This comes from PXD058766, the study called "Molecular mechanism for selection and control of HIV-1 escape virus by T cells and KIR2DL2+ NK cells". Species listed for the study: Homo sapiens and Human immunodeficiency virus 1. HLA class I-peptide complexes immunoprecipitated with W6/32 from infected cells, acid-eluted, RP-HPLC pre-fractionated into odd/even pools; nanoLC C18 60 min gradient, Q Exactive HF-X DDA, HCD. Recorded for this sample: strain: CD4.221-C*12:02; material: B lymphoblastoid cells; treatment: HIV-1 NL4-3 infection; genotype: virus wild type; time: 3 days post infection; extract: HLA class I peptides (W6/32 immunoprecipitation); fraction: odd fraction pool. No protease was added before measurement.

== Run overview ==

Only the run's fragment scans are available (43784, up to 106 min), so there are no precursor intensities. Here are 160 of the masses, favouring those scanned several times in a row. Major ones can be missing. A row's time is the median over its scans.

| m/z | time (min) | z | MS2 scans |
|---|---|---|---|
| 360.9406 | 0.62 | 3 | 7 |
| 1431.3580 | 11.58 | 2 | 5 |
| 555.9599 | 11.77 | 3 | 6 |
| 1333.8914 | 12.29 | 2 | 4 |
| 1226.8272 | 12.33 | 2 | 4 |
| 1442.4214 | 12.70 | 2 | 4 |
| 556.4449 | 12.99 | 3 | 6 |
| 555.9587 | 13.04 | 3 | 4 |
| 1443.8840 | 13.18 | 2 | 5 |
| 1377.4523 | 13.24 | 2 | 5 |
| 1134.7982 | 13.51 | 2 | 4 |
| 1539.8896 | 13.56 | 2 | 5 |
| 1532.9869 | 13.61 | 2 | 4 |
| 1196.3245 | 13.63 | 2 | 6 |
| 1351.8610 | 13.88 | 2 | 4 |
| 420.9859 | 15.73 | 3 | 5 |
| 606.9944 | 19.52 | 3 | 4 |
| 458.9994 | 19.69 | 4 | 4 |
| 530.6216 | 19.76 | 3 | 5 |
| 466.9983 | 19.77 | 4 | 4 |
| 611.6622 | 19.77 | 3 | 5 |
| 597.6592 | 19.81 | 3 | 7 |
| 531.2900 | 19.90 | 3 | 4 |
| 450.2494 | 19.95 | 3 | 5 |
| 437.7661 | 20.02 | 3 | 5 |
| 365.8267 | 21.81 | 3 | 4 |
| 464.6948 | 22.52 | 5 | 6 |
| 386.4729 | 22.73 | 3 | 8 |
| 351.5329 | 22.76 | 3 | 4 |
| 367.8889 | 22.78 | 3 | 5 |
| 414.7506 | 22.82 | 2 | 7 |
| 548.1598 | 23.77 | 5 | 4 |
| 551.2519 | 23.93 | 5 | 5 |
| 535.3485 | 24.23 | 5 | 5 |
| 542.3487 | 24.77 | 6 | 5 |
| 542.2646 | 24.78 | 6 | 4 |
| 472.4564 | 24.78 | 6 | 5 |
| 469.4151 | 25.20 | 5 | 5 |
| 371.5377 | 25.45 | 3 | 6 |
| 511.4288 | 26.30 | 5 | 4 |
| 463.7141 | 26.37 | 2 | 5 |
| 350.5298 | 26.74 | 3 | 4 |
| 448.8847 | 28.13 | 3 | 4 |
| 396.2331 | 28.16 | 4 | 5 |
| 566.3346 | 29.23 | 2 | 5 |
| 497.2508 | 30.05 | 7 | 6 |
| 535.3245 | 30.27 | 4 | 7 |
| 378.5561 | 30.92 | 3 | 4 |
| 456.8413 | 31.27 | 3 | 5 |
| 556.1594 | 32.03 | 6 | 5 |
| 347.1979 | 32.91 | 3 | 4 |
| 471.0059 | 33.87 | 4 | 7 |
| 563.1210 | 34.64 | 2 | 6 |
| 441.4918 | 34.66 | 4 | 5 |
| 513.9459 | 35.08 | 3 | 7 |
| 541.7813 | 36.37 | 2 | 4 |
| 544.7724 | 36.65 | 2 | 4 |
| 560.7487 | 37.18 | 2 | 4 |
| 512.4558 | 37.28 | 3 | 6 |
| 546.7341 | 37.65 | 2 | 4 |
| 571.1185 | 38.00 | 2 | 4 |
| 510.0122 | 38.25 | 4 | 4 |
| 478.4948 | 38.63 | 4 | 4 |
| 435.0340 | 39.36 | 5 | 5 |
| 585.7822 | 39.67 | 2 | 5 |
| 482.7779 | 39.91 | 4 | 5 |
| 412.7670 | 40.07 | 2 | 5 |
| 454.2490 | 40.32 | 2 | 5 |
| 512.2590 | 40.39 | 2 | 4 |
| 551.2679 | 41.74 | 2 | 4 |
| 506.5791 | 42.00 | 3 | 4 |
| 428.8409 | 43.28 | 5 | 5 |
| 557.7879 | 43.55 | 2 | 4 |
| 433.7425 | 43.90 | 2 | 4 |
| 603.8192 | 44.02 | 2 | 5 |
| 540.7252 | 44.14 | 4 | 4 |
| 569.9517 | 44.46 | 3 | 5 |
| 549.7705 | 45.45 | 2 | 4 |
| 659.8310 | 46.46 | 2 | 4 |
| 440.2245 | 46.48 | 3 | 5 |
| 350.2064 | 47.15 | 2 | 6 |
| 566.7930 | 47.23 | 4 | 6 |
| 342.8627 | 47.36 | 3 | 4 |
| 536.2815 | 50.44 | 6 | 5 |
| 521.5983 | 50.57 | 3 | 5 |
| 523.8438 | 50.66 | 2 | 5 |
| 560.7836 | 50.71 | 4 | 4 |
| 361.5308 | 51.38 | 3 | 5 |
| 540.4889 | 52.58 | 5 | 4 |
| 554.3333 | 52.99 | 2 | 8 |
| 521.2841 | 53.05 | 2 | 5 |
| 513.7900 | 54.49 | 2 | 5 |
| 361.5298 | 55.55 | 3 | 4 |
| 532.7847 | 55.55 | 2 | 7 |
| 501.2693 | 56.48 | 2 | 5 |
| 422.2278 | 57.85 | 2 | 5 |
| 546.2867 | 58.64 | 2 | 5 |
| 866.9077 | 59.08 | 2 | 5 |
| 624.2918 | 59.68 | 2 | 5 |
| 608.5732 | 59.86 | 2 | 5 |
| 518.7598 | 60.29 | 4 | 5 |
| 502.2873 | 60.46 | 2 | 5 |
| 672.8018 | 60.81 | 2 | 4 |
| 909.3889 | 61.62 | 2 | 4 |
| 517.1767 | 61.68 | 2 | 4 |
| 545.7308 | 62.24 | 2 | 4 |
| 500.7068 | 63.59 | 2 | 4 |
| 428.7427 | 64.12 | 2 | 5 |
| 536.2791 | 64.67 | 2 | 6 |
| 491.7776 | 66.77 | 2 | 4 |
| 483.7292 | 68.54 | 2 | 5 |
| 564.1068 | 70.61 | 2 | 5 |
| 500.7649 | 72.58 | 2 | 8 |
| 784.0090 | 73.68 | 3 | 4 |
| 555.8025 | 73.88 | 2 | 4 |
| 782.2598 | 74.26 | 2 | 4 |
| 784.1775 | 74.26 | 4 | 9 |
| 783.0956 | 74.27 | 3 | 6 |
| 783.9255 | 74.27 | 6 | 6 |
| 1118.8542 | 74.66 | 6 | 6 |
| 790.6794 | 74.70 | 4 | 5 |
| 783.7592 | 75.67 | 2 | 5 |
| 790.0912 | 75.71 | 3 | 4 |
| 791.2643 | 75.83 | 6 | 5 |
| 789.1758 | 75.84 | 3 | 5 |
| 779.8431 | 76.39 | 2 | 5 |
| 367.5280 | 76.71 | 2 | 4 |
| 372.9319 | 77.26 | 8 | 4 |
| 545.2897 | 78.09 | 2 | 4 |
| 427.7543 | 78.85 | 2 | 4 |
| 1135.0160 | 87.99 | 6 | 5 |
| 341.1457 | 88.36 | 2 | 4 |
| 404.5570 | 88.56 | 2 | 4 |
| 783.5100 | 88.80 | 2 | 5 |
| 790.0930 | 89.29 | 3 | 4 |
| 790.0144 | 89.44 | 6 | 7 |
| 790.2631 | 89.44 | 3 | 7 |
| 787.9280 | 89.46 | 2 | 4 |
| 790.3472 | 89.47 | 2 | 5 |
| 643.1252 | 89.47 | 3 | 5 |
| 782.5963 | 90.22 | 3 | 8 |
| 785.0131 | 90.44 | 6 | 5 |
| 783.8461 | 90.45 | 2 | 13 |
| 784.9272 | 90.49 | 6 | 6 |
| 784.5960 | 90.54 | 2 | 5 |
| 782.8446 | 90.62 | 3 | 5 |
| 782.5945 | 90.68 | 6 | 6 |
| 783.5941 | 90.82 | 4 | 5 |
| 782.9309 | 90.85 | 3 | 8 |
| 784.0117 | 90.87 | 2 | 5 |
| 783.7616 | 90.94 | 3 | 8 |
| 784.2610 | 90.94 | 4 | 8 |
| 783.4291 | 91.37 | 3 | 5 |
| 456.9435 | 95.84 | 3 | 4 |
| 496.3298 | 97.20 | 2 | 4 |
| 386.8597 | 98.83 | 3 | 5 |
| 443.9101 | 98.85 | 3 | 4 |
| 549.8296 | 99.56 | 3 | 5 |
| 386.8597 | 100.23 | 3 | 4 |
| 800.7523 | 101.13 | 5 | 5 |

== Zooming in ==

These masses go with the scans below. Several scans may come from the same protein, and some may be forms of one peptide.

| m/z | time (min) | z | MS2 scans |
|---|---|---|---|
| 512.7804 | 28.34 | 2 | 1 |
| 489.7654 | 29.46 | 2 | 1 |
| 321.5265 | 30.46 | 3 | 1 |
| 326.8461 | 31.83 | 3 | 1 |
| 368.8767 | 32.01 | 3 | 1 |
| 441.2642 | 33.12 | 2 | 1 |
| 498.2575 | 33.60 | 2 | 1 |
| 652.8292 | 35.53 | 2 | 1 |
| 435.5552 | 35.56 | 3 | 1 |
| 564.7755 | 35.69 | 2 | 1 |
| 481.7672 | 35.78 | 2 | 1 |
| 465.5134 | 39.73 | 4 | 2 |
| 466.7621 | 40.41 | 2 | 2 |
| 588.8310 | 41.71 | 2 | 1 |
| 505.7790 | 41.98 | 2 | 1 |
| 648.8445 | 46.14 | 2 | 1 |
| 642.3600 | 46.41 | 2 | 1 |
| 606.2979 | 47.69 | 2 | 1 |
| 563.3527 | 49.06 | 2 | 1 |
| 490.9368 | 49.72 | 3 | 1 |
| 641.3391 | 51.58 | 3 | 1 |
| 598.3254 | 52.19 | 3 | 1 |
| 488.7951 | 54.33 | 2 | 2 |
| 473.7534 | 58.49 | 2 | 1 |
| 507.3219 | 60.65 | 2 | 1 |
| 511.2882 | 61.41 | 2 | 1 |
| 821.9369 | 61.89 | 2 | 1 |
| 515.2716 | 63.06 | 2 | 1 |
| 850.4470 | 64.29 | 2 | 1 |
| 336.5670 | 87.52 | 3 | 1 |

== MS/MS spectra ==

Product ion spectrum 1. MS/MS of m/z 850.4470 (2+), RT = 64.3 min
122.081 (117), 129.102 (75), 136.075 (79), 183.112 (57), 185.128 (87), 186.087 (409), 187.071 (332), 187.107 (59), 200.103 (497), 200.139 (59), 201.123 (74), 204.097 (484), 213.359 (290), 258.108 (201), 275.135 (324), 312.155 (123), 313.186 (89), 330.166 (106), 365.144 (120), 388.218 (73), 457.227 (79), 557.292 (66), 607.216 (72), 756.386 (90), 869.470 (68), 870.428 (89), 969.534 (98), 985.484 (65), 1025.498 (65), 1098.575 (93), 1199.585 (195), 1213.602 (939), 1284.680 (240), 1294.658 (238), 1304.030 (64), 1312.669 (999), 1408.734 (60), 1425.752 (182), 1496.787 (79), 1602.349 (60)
Interpretation: ISELNGKNIEDVIAQG
How sure: very high
Explained peaks: 1312.669 = b12, 1213.602 = b11, 200.103 = int(AQ), 204.097 = y2, 186.087 = y2-H2O, 187.071 = y2-NH3, 275.135 = y3, 1284.680 = a12, 1294.658 = b12-H2O, 258.108 = y3-NH3, 1425.752 = b13, 312.155 = b3-H2O, 330.166 = b3, 969.534 = b9, 1098.575 = b10, 313.186 = int(IAQ), 185.128 = int(IA), 1496.787 = b14, 457.227 = int(IEDV), 201.123 = b2, 388.218 = y4, 557.292 = b5, 1408.734 = b13-NH3, 183.112 = b2-H2O

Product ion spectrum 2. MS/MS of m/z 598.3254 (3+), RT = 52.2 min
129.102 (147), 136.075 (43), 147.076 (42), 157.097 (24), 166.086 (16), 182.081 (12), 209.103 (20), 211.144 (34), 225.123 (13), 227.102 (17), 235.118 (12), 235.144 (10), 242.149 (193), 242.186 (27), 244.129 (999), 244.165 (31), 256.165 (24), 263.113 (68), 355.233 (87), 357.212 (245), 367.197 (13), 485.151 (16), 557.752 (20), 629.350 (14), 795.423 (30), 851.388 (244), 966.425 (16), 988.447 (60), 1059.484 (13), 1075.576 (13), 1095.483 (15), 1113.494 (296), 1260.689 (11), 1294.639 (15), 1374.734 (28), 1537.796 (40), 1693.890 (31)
Interpretation: VGVYNGKTFNQVEIKP
How sure: very high
Explained peaks: 357.212 = y6^2, 129.102 = a2, 136.075 = imm(Y), 1537.796 = y13, 1693.890 = y15, 244.165 = y2, 1374.734 = y12, 256.165 = b3, 157.097 = b2, 1075.576 = y9, 1260.689 = y11

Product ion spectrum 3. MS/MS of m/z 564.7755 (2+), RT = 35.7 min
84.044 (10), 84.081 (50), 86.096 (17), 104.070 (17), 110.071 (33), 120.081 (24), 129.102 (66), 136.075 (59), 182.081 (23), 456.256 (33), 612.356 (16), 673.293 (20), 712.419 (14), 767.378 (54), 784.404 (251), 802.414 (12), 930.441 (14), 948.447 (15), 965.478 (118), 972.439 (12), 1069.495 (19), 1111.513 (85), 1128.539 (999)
Interpretation: RAIDRGDYY
How sure: very high
Explained peaks: 1128.539 = prec, 784.404 = b7, 136.075 = imm(Y), 767.378 = b7-NH3, 456.256 = b4, 182.081 = y1, 673.293 = y5, 86.096 = imm(L/I), 612.356 = b5, 930.441 = b8-NH3, 972.439 = y8

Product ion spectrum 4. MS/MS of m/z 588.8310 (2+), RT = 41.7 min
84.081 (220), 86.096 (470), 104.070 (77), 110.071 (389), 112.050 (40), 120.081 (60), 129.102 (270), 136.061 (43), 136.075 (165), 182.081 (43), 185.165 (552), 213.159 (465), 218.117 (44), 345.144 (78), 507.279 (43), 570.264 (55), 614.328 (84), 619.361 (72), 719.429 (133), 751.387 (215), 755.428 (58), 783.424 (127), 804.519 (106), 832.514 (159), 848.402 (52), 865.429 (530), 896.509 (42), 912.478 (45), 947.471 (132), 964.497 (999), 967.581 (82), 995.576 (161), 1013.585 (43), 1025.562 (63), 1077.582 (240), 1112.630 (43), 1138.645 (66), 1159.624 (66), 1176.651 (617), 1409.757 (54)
Interpretation: VIVNHRIYY
How sure: very high
Explained peaks: 964.497 = y7, 1176.651 = prec, 185.165 = a2, 865.429 = y6, 86.096 = imm(L/I), 213.159 = b2, 110.071 = imm(H), 1077.582 = y8, 751.387 = y5, 136.075 = imm(Y), 995.576 = b8, 832.514 = b7, 719.429 = b6, 947.471 = y7-NH3, 804.519 = a7, 614.328 = y4, 967.581 = a8, 345.144 = y2, 848.402 = y6-NH3, 507.279 = int(VNHR), 182.081 = y1

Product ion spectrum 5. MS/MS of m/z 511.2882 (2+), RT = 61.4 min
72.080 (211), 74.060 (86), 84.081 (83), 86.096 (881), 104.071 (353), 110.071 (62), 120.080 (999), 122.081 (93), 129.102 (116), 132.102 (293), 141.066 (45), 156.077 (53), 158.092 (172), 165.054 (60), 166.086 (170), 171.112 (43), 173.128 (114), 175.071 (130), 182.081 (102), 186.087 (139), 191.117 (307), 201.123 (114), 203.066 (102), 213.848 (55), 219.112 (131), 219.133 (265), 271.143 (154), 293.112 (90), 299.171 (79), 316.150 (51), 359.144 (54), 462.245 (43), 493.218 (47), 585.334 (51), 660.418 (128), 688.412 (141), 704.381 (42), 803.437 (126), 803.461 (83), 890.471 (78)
Interpretation: FASRIIDSL
How sure: very high
Explained peaks: 120.080 = imm(F), 86.096 = imm(L/I), 191.117 = a2, 132.102 = y1, 219.133 = y2, 688.412 = b6, 219.112 = b2, 175.071 = int(DS-CO), 660.418 = a6, 803.437 = b7, 201.123 = y2-H2O, 203.066 = int(DS), 803.461 = y7, 890.471 = b8, 316.150 = y3-H2O, 462.245 = b4

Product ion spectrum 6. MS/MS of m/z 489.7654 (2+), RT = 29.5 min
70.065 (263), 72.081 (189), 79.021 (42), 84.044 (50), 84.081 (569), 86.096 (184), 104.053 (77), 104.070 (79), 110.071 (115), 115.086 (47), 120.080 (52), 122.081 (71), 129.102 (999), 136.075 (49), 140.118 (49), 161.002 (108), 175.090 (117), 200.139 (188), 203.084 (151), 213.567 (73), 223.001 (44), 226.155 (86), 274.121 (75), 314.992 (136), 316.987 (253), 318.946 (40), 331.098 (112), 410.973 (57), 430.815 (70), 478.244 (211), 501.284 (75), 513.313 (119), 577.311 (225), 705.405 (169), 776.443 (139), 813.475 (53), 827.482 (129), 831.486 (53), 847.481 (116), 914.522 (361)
Interpretation: MAAKVGVRM(+15.99)
How sure: very high
Explained peaks: 84.081 = imm(K-NH3), 577.311 = y5, 478.244 = y4, 72.081 = imm(V), 705.405 = y6, 203.084 = b2, 776.443 = y7, 513.313 = y5-CH4SO, 175.090 = a2, 847.481 = y8, 104.053 = imm(M), 501.284 = b5, 274.121 = b3, 813.475 = b8

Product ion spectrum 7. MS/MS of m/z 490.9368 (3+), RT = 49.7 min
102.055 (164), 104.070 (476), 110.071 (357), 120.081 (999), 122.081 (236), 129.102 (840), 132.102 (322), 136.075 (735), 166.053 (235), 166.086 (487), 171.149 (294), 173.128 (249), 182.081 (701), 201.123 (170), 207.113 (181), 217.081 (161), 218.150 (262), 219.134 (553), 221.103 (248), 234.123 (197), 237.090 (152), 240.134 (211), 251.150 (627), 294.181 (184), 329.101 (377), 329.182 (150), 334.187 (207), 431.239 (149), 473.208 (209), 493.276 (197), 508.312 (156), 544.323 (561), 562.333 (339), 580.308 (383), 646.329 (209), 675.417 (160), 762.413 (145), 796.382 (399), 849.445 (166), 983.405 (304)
Interpretation: IHPTIISESFQKA
How sure: very high
Explained peaks: 120.081 = imm(F), 251.150 = b2, 544.323 = b5-H2O, 796.382 = y7, 580.308 = y5, 110.071 = imm(H), 562.333 = b5, 218.150 = y2, 493.276 = y4, 201.123 = y2-NH3, 102.055 = imm(E), 675.417 = b6, 329.182 = y3-NH3, 431.239 = b4-H2O

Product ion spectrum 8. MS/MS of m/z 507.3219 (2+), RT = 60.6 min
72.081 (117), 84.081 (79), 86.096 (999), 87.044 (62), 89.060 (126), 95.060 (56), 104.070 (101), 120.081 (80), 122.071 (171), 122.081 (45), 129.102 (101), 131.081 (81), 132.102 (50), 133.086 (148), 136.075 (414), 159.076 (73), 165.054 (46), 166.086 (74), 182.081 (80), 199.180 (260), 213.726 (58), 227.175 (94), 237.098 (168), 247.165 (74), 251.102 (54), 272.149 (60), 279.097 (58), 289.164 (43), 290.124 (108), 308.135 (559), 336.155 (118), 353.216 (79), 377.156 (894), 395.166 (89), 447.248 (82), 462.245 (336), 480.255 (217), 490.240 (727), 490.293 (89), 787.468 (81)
Interpretation: unidentified

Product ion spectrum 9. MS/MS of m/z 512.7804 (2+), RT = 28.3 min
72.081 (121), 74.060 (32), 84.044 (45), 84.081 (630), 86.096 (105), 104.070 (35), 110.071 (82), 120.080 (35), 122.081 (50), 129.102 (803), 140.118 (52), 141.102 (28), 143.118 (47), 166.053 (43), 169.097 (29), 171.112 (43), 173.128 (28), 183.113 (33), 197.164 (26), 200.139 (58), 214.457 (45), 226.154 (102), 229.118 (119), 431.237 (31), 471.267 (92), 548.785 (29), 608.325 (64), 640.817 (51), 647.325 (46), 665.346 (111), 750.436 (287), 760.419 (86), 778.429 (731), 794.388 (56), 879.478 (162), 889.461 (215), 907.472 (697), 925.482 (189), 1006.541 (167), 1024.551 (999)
Interpretation: RAKDHGLEV
How sure: very high
Explained peaks: 1024.551 = prec, 778.429 = b7, 907.472 = b8, 84.081 = imm(K-NH3), 750.436 = a7, 889.461 = b8-H2O, 879.478 = a8, 72.081 = imm(V), 229.118 = y2-H2O, 665.346 = b6, 86.096 = imm(L/I), 471.267 = b4, 760.419 = b7-H2O, 110.071 = imm(H), 608.325 = b5, 84.044 = imm(E-H2O)

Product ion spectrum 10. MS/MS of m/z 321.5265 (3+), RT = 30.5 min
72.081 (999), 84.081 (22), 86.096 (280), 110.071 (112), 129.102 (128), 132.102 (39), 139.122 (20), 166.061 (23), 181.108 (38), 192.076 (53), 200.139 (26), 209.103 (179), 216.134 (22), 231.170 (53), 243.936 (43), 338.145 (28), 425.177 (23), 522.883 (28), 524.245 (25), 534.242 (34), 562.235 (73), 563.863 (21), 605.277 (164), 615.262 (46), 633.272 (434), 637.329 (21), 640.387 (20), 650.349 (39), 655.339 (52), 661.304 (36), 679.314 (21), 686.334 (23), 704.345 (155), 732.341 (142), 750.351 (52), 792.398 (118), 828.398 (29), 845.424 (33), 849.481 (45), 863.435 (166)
Interpretation: IAKGPVSKY
How sure: low
Explained peaks: 72.081 = imm(V), 86.096 = imm(L/I), 849.481 = y8, 650.349 = y6, 84.081 = imm(K-NH3)
Probably co-isolated: VAHETGHVL (3+, m/z 321.51): 132.102 = y1, 231.170 = y2, 655.339 = y6, 732.341 = b7, 792.398 = y7, 863.435 = y8

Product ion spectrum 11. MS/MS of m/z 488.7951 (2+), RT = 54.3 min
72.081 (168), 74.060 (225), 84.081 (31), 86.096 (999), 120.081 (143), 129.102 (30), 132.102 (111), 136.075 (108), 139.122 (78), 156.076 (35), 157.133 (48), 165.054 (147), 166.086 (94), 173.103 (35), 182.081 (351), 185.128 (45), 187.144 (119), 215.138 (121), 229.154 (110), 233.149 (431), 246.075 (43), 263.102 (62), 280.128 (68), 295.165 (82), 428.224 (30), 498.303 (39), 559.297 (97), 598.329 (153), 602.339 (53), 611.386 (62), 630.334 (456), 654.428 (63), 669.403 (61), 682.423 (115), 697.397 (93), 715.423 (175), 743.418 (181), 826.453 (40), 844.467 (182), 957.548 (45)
Interpretation: LAKNLAALY
How sure: high
Explained peaks: 86.096 = imm(L/I), 182.081 = y1, 682.423 = b7, 136.075 = imm(Y), 295.165 = y2, 654.428 = a7, 611.386 = b6, 157.133 = a2, 185.128 = b2, 84.081 = imm(K-NH3)

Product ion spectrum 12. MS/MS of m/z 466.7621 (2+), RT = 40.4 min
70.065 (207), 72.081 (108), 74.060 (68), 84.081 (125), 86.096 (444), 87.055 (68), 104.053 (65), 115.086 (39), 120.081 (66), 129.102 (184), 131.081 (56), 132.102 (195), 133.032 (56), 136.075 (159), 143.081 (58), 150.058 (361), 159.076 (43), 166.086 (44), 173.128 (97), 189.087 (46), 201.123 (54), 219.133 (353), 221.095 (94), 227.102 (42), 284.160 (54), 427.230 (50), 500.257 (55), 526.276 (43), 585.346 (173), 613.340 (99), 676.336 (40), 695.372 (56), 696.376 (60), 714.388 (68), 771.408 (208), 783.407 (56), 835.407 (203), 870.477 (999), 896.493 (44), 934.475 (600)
Interpretation: AARSNLTSL
How sure: very high
Explained peaks: 86.096 = imm(L/I), 219.133 = y2, 132.102 = y1, 585.346 = a6, 613.340 = b6, 74.060 = imm(T), 714.388 = b7, 87.055 = imm(N), 696.376 = b7-H2O, 143.081 = b2, 783.407 = b8-H2O, 500.257 = b5, 201.123 = y2-H2O, 115.086 = a2

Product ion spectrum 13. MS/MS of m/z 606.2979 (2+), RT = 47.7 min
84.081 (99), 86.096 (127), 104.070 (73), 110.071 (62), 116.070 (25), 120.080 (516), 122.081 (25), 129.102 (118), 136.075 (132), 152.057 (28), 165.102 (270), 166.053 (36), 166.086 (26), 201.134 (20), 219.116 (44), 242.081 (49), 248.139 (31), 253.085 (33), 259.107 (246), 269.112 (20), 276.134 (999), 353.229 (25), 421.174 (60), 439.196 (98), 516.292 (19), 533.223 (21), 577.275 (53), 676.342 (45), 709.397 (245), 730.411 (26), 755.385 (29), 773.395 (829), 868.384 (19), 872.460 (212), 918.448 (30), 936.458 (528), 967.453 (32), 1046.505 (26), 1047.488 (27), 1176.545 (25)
Interpretation: FQYPVRPASM(+15.99)
How sure: very high
Explained peaks: 276.134 = b2, 773.395 = y7, 936.458 = y8, 120.080 = imm(F), 259.107 = b2-NH3, 709.397 = y7-CH4SO, 872.460 = y8-CH4SO, 136.075 = imm(Y), 439.196 = b3, 421.174 = y4, 577.275 = y5, 676.342 = y6, 166.053 = y1, 253.085 = y2, 248.139 = a2, 918.448 = y8-H2O, 755.385 = y7-H2O, 1047.488 = y9-NH3, 1046.505 = y9-H2O, 353.229 = int(PVR), 516.292 = int(YPVR)

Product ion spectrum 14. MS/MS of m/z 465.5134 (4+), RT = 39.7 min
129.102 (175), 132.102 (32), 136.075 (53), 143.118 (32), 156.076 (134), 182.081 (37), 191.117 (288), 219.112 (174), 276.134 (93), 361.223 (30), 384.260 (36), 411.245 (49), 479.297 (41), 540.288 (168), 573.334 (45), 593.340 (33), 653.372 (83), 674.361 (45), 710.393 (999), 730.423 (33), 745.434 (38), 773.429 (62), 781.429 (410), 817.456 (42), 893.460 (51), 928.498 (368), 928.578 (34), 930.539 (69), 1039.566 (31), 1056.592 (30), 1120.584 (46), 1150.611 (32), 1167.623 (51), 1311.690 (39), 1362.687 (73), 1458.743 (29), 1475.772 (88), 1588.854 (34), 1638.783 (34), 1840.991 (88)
Interpretation: KAALLNQHYQVNFKGK
How sure: high
Explained peaks: 129.102 = y1-H2O, 1475.772 = y12, 1362.687 = y11, 136.075 = imm(Y), 1167.623 = b10, 1120.584 = y9, 479.297 = y4, 384.260 = b4, 1588.854 = y13, 593.340 = y5, 1039.566 = b9, 361.223 = b7-H2O^2, 1458.743 = y12-NH3

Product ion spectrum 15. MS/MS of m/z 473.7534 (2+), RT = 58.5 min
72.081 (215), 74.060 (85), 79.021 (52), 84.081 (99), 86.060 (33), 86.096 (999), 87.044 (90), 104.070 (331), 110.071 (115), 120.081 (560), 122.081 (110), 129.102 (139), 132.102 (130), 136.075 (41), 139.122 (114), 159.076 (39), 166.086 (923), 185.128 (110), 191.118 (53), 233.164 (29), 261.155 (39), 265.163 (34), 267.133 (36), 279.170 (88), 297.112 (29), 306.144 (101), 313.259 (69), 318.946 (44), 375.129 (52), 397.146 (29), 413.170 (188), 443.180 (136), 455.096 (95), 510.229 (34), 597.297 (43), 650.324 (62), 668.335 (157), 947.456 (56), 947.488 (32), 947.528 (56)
Interpretation: TAHSSLALF
How sure: moderate
Explained peaks: 86.096 = imm(L/I), 166.086 = y1, 120.081 = imm(F), 668.335 = b7, 110.071 = imm(H), 185.128 = int(LA), 279.170 = y2, 74.060 = a1, 650.324 = b7-H2O, 597.297 = b6

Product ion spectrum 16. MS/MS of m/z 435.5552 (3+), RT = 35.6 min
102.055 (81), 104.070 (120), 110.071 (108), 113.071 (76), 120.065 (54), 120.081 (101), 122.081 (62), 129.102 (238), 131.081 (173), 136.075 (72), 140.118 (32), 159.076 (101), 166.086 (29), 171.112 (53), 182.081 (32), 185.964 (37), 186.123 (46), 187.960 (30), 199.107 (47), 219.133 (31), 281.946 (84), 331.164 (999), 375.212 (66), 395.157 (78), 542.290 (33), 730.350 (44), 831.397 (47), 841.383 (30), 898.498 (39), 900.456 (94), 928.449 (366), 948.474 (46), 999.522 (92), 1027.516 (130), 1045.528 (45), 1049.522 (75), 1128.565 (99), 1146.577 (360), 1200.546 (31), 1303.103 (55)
Interpretation: GTPTSKTFEHVT
How sure: high
Explained peaks: 1146.577 = y10, 131.081 = a2, 110.071 = imm(H), 120.081 = imm(F), 159.076 = b2, 1128.565 = y10-H2O, 102.055 = y1-H2O, 1049.522 = y9, 120.065 = y1, 948.474 = y8, 219.133 = y2

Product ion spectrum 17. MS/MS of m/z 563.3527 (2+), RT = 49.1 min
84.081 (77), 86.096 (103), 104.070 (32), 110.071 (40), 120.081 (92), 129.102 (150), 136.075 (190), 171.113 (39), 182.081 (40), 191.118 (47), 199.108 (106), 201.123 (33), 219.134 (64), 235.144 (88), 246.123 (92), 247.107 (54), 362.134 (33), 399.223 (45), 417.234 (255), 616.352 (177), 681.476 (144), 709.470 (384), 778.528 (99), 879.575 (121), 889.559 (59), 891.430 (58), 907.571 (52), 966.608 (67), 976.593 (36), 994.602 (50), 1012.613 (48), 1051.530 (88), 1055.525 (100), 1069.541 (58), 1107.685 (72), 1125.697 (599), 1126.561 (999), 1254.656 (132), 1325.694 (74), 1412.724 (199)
Interpretation: RIKTPIPTSL
How sure: high
Explained peaks: 1125.697 = prec, 709.470 = b6, 417.234 = y4, 681.476 = a6, 879.575 = a8, 86.096 = imm(L/I), 84.081 = imm(K-NH3), 966.608 = a9, 219.134 = y2, 889.559 = b8-H2O, 907.571 = b8, 994.602 = b9, 399.223 = y4-H2O, 976.593 = b9-H2O, 201.123 = y2-H2O

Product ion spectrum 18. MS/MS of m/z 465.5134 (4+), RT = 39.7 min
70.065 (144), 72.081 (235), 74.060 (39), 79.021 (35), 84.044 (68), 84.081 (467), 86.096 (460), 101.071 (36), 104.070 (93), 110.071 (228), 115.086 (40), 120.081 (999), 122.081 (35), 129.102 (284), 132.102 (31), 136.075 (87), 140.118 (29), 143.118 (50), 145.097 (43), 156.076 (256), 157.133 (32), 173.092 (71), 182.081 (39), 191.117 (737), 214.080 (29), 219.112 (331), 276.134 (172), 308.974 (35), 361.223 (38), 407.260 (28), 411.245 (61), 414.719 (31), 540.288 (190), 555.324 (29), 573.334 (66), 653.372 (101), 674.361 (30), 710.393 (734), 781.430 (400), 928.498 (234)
Interpretation: not identified

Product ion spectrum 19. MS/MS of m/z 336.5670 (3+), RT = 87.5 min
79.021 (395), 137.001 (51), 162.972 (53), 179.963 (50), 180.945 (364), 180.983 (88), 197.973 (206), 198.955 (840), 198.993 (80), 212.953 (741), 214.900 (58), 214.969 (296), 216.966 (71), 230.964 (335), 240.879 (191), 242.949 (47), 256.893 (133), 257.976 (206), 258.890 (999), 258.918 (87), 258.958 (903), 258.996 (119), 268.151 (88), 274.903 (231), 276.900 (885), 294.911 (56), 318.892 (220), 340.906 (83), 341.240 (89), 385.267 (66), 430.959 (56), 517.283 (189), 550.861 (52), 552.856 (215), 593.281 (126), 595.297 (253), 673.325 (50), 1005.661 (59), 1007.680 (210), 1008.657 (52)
Interpretation: no peptide assigned

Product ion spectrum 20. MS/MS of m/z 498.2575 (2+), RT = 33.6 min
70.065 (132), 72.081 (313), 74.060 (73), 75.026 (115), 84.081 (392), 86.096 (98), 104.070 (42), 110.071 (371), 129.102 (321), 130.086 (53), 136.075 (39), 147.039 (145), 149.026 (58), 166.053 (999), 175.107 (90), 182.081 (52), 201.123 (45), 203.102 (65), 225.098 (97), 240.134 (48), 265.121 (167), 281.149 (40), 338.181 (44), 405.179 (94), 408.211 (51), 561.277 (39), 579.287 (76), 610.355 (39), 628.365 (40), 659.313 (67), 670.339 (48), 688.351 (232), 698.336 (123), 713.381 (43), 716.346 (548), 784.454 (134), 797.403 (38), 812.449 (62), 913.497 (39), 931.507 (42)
Interpretation: TTKELGTVM(+15.99)
How sure: high
Explained peaks: 166.053 = y1, 84.081 = imm(K-NH3), 72.081 = imm(V), 265.121 = y2, 86.096 = imm(L/I), 405.179 = y4-H2O, 175.107 = a2, 74.060 = a1, 203.102 = b2, 812.449 = b8-H2O, 201.123 = y2-CH4SO, 713.381 = b7-H2O
Probably co-isolated: HSIPSGHVY (2+, m/z 498.75): 182.081 = y1, 225.098 = b2, 281.149 = y2, 338.181 = b3, 579.287 = b6, 659.313 = y6, 716.346 = b7

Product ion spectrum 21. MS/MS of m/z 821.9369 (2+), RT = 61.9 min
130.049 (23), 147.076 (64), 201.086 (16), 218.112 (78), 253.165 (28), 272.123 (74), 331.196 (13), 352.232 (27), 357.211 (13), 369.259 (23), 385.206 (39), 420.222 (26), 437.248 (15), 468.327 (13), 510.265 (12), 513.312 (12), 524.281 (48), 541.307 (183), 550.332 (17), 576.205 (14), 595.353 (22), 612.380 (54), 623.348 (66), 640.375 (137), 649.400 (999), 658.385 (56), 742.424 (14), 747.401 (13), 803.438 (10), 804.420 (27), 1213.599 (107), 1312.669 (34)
Relative to scan 1, the neutral mass is about 57.02 Da lighter. Recurring here: scan 1's b11 and b12. Moved by the same mass: that scan's y2 to 147.076 (y1 here), y3 to 218.112 (y2 here), y4 to 331.196 (y3 here).
Interpretation: ISELNGKNIEDVIAQ
How sure: high
Explained peaks: 1213.599 = b11, 218.112 = y2, 147.076 = y1, 1312.669 = b12, 130.049 = y1-NH3, 201.086 = y2-NH3, 331.196 = y3

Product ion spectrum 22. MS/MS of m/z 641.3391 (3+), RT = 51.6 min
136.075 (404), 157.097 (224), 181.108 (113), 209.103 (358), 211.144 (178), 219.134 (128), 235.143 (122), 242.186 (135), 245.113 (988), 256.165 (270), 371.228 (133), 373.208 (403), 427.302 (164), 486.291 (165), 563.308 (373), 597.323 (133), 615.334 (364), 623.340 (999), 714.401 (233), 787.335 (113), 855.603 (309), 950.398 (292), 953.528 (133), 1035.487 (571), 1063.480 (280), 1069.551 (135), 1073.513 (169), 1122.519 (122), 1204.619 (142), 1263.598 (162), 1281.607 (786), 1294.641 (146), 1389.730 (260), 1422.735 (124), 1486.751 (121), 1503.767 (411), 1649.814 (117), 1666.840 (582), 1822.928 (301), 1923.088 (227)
Compared with scan 2, the neutral mass is about 129.04 Da heavier. Recurring here: scan 2's b2 and b3. Shifted by that mass: scan 2's y2 to 373.208 (y3 here), y9 to 1204.619 (y10 here), y11 to 1389.730 (y12 here), y12 to 1503.767 (y13 here), y13 to 1666.840 (y14 here).
Interpretation: VGVYNGKTFNQVEIKPE
How sure: very high
Explained peaks: 245.113 = y2, 1666.840 = y14, 1503.767 = y13, 136.075 = imm(Y), 373.208 = y3, 615.334 = y5, 1822.928 = y16, 256.165 = b3, 1389.730 = y12, 714.401 = y6, 157.097 = b2, 486.291 = y4, 1204.619 = y10, 242.186 = int(IK), 597.323 = y5-H2O, 371.228 = int(EIK), 1486.751 = y13-NH3, 1649.814 = y14-NH3
Probably co-isolated: HAYDGKDYISL (2+, m/z 641.31): 209.103 = b2, 219.134 = y2, 787.335 = b7, 950.398 = b8, 1063.480 = b9, 1073.513 = y9

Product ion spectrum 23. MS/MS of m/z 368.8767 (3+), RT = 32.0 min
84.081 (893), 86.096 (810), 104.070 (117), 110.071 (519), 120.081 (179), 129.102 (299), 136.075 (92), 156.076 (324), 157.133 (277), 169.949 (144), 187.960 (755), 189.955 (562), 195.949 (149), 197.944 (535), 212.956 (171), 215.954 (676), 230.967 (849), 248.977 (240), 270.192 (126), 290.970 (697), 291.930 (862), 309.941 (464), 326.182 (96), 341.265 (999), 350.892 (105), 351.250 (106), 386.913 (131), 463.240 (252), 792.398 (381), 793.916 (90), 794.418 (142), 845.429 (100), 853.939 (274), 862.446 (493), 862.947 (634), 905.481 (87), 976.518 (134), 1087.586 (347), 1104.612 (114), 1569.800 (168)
Interpretation: KAISLEHAVH
How sure: very high
Explained peaks: 84.081 = imm(K-NH3), 86.096 = imm(L/I), 110.071 = imm(H), 792.398 = y7, 156.076 = y1, 463.240 = y4, 976.518 = y9, 1104.612 = prec, 326.182 = y3, 905.481 = y8

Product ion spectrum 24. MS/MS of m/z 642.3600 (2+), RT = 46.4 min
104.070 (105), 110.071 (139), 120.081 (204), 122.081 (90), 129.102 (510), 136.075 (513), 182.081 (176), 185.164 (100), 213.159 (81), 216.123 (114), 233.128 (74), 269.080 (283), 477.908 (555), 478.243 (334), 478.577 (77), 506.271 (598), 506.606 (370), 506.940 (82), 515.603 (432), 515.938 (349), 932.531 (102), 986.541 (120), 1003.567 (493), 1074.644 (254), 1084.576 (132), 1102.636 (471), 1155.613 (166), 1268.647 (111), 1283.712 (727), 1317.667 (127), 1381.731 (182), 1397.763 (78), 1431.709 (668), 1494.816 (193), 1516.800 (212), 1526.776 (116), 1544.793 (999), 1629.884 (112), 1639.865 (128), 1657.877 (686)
Interpretation: KAYNLRSVAVY
How sure: very high
Explained peaks: 1283.712 = prec, 136.075 = imm(Y), 1003.567 = b9, 1102.636 = b10, 1074.644 = a10, 182.081 = y1, 1155.613 = y10, 1084.576 = y9, 986.541 = b9-NH3, 932.531 = b8

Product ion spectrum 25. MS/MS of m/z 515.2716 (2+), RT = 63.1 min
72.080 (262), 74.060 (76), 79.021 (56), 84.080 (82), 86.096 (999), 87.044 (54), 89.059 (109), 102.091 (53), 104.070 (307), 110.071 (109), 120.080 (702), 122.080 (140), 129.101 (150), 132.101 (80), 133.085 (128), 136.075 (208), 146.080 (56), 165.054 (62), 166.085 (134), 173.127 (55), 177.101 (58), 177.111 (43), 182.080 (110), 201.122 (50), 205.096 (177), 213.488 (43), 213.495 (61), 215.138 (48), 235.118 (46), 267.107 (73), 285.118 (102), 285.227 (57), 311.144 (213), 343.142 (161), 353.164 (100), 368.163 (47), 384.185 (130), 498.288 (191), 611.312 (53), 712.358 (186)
Interpretation: FGITNLVEH
How sure: very high
Explained peaks: 86.096 = imm(L/I), 120.080 = imm(F), 72.080 = imm(V), 712.358 = y6, 205.096 = b2, 384.185 = y3, 110.071 = imm(H), 285.118 = y2, 74.060 = imm(T), 267.107 = y2-H2O, 177.101 = a2, 611.312 = y5, 215.138 = int(IT)

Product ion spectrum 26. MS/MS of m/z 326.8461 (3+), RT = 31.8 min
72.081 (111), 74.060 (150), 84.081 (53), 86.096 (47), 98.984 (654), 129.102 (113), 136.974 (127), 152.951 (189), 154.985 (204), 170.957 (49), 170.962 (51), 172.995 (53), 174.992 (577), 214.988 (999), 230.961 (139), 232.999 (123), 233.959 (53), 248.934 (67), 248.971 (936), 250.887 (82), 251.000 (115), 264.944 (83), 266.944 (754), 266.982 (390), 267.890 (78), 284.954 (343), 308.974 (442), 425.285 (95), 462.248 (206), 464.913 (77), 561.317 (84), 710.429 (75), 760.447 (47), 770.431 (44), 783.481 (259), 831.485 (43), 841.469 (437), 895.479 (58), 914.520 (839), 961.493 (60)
Interpretation: M(+15.99)AAKVGVRM
How sure: high
Explained peaks: 462.248 = y4, 72.081 = imm(V), 561.317 = y5, 84.081 = imm(K-NH3), 760.447 = y7, 831.485 = y8

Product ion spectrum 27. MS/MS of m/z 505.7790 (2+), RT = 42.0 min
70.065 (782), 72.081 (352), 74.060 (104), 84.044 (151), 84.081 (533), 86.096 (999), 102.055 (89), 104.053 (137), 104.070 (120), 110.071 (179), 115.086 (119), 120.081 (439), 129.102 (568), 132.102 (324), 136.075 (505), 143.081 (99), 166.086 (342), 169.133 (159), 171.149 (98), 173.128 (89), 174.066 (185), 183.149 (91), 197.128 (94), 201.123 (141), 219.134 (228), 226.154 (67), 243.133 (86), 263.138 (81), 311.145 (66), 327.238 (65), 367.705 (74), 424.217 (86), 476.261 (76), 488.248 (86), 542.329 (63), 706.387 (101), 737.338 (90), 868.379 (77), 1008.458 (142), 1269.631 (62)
Interpretation: KVVSQYSSL
How sure: very high
Explained peaks: 86.096 = imm(L/I), 84.081 = imm(K-NH3), 136.075 = imm(Y), 72.081 = imm(V), 132.102 = y1, 219.134 = y2, 84.044 = imm(Q-NH3), 201.123 = y2-H2O, 327.238 = b3, 542.329 = b5

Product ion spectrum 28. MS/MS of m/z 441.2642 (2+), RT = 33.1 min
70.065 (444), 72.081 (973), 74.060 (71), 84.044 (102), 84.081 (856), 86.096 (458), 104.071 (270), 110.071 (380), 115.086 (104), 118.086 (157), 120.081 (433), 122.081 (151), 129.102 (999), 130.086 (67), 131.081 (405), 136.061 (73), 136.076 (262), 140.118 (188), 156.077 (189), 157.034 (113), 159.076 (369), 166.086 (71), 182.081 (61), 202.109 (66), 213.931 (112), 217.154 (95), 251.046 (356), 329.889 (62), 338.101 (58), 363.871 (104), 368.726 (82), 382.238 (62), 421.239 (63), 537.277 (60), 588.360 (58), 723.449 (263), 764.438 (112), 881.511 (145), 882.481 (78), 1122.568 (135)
Interpretation: SAAGHLKVV
How sure: very high
Explained peaks: 72.081 = imm(V), 84.081 = imm(K-NH3), 86.096 = imm(L/I), 131.081 = a2, 110.071 = imm(H), 159.076 = b2, 723.449 = y7, 118.086 = y1, 764.438 = b8, 217.154 = y2, 537.277 = b6

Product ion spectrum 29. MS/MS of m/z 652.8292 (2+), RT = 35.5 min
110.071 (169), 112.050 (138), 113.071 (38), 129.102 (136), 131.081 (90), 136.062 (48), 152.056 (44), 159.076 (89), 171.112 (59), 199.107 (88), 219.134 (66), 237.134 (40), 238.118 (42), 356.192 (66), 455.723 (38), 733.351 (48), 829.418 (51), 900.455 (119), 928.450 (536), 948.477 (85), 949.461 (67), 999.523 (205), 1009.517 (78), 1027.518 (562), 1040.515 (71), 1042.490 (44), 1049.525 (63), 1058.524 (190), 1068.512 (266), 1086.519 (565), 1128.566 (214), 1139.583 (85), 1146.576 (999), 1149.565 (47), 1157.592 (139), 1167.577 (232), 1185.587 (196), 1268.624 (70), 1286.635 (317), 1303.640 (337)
Same neutral mass as scan 16, at another charge and at about the same time. The peaks in common include scan 16's b2, y2, y8, y9 and y10.
Interpretation: GTPTSKTFEHVT
How sure: very high
Explained peaks: 1146.576 = y10, 1086.519 = b10, 1068.512 = b10-H2O, 1167.577 = b11-H2O, 1128.566 = y10-H2O, 1185.587 = b11, 1058.524 = a10, 110.071 = imm(H), 1157.592 = a11, 131.081 = a2, 159.076 = b2, 199.107 = int(TP), 948.477 = y8, 949.461 = b9, 219.134 = y2, 356.192 = y3, 1049.525 = y9, 171.112 = int(TP-CO), 733.351 = y6, 238.118 = b3-H2O, 237.134 = int(HV)

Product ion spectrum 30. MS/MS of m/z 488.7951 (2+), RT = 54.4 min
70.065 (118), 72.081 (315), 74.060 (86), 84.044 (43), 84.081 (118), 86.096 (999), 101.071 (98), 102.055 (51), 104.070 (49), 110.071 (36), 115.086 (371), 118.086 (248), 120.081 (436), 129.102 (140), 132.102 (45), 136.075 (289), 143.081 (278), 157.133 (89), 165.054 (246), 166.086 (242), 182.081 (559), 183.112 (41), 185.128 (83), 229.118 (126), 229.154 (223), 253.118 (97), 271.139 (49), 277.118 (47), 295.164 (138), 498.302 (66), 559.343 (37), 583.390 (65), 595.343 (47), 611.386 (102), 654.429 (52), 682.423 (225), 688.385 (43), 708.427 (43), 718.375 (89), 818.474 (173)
Interpretation: LKQQLALY
How sure: moderate
Explained peaks: 86.096 = imm(L/I), 182.081 = y1, 136.075 = imm(Y), 682.423 = b6, 295.164 = y2, 84.081 = imm(K-NH3), 611.386 = b5, 101.071 = imm(Q), 718.375 = y6-NH3, 498.302 = b4, 583.390 = a5, 654.429 = a6, 84.044 = imm(Q-NH3)

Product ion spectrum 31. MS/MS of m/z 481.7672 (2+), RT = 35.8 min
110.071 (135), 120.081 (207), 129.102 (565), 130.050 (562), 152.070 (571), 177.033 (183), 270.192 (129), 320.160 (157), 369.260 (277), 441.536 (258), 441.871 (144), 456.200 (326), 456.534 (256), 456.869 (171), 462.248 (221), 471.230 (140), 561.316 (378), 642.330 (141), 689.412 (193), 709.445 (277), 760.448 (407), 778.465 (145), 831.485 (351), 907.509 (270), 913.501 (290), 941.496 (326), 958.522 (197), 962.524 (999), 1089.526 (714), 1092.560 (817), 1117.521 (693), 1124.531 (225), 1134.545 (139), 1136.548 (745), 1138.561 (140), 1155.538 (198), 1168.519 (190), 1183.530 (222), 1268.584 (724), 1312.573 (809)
Compared with scan 6, the neutral mass is about 16.00 Da lighter. Moved by the same mass: scan 6's y4 to 462.248, y5 to 561.316, y6 to 689.412, y7 to 760.448, y8 to 831.485.
Interpretation: MAAKVGVRM
How sure: high
Explained peaks: 962.524 = prec, 760.448 = y7, 561.316 = y5, 831.485 = y8, 462.248 = y4, 689.412 = y6

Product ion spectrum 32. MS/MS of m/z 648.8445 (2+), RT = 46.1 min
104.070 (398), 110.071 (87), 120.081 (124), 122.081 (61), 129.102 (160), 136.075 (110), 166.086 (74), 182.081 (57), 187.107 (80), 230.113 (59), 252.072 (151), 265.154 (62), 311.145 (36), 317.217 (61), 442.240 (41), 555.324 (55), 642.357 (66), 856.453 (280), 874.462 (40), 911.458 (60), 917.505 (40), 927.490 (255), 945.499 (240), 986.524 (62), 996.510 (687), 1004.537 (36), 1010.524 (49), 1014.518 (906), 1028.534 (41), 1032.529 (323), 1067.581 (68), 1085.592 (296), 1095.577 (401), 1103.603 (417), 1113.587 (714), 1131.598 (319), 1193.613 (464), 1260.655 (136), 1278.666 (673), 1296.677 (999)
Interpretation: no peptide assigned

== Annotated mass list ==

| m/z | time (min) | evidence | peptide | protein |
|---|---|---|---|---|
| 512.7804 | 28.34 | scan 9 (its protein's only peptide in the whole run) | RAKDHGLEV | NUDT16 (rests on one peptide) |
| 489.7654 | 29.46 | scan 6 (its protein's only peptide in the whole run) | MAAKVGVRM(+15.99) | TMEM14B (or a close relative) (rests on one peptide) |
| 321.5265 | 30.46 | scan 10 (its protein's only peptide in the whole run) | IAKGPVSKY (only a guess) | CTSD, if the peptide is right (rests on one peptide) |
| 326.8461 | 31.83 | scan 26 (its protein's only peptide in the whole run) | M(+15.99)AAKVGVRM | TMEM14B (or a close relative) (rests on one peptide) |
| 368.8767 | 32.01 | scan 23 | KAISLEHAVH | SEMA4D |
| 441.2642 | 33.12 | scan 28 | SAAGHLKVV | FEM1C |
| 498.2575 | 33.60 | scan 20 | TTKELGTVM(+15.99) | CALM1 |
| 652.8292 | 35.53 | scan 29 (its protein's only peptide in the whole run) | GTPTSKTFEHVT | PSMD7 (rests on one peptide) |
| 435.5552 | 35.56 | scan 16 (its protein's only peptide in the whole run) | GTPTSKTFEHVT | PSMD7 (rests on one peptide) |
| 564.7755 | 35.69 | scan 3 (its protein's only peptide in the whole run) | RAIDRGDYY | PCMTD1 (rests on one peptide) |
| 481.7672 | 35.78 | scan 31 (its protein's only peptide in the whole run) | MAAKVGVRM | TMEM14B (or a close relative) (rests on one peptide) |
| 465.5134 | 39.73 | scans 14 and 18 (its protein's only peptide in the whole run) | KAALLNQHYQVNFKGK | EPRS1 (rests on one peptide) |
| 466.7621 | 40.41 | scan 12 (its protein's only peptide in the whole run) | AARSNLTSL | CEP68 (rests on one peptide) |
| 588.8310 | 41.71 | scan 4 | VIVNHRIYY | FEM1C |
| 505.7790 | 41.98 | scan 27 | KVVSQYSSL | CCT4 |
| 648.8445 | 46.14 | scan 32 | unassigned | - |
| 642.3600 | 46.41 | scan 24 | KAYNLRSVAVY | DDX42 |
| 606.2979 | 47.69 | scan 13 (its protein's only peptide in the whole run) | FQYPVRPASM(+15.99) | POLR3E (rests on one peptide) |
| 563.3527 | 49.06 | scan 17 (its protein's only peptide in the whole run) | RIKTPIPTSL | MRPL14 (rests on one peptide) |
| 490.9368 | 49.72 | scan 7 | IHPTIISESFQKA | CCT4 |
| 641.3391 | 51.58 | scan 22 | VGVYNGKTFNQVEIKPE | RPS15 |
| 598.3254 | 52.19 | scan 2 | VGVYNGKTFNQVEIKP | RPS15 |
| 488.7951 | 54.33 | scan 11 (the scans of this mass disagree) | LAKNLAALY | HEATR5B |
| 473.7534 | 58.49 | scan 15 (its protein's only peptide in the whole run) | TAHSSLALF (uncertain) | SPRYD4, if the peptide is right (rests on one peptide) |
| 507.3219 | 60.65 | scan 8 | unassigned | - |
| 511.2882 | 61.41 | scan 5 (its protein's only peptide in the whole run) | FASRIIDSL | UGDH (rests on one peptide) |
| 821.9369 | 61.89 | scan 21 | ISELNGKNIEDVIAQ | RPLP2 |
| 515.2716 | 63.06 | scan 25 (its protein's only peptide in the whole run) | FGITNLVEH | PRPF3 (rests on one peptide) |
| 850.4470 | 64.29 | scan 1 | ISELNGKNIEDVIAQG | RPLP2 |
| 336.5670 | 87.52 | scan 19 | unassigned | - |

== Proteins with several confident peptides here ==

- Scans 1 and 21: 2 peptides of Large ribosomal subunit protein P2 (RPLP2, P05387). These scans cover residues 43-58 of its 115 residues.
- Scans 2 and 22: 2 peptides of Small ribosomal subunit protein uS19 (RPS15, P62841). These scans cover residues 94-110 of its 145 residues.
- Scans 4 and 28: 2 peptides of Protein fem-1 homolog C (FEM1C, Q96JP0). These scans cover residues 91-99 and 593-601 of its 617 residues.
- Scans 7 and 27: 2 peptides of T-complex protein 1 subunit delta (CCT4, P50991). These scans cover residues 128-140 and 174-182 of its 539 residues.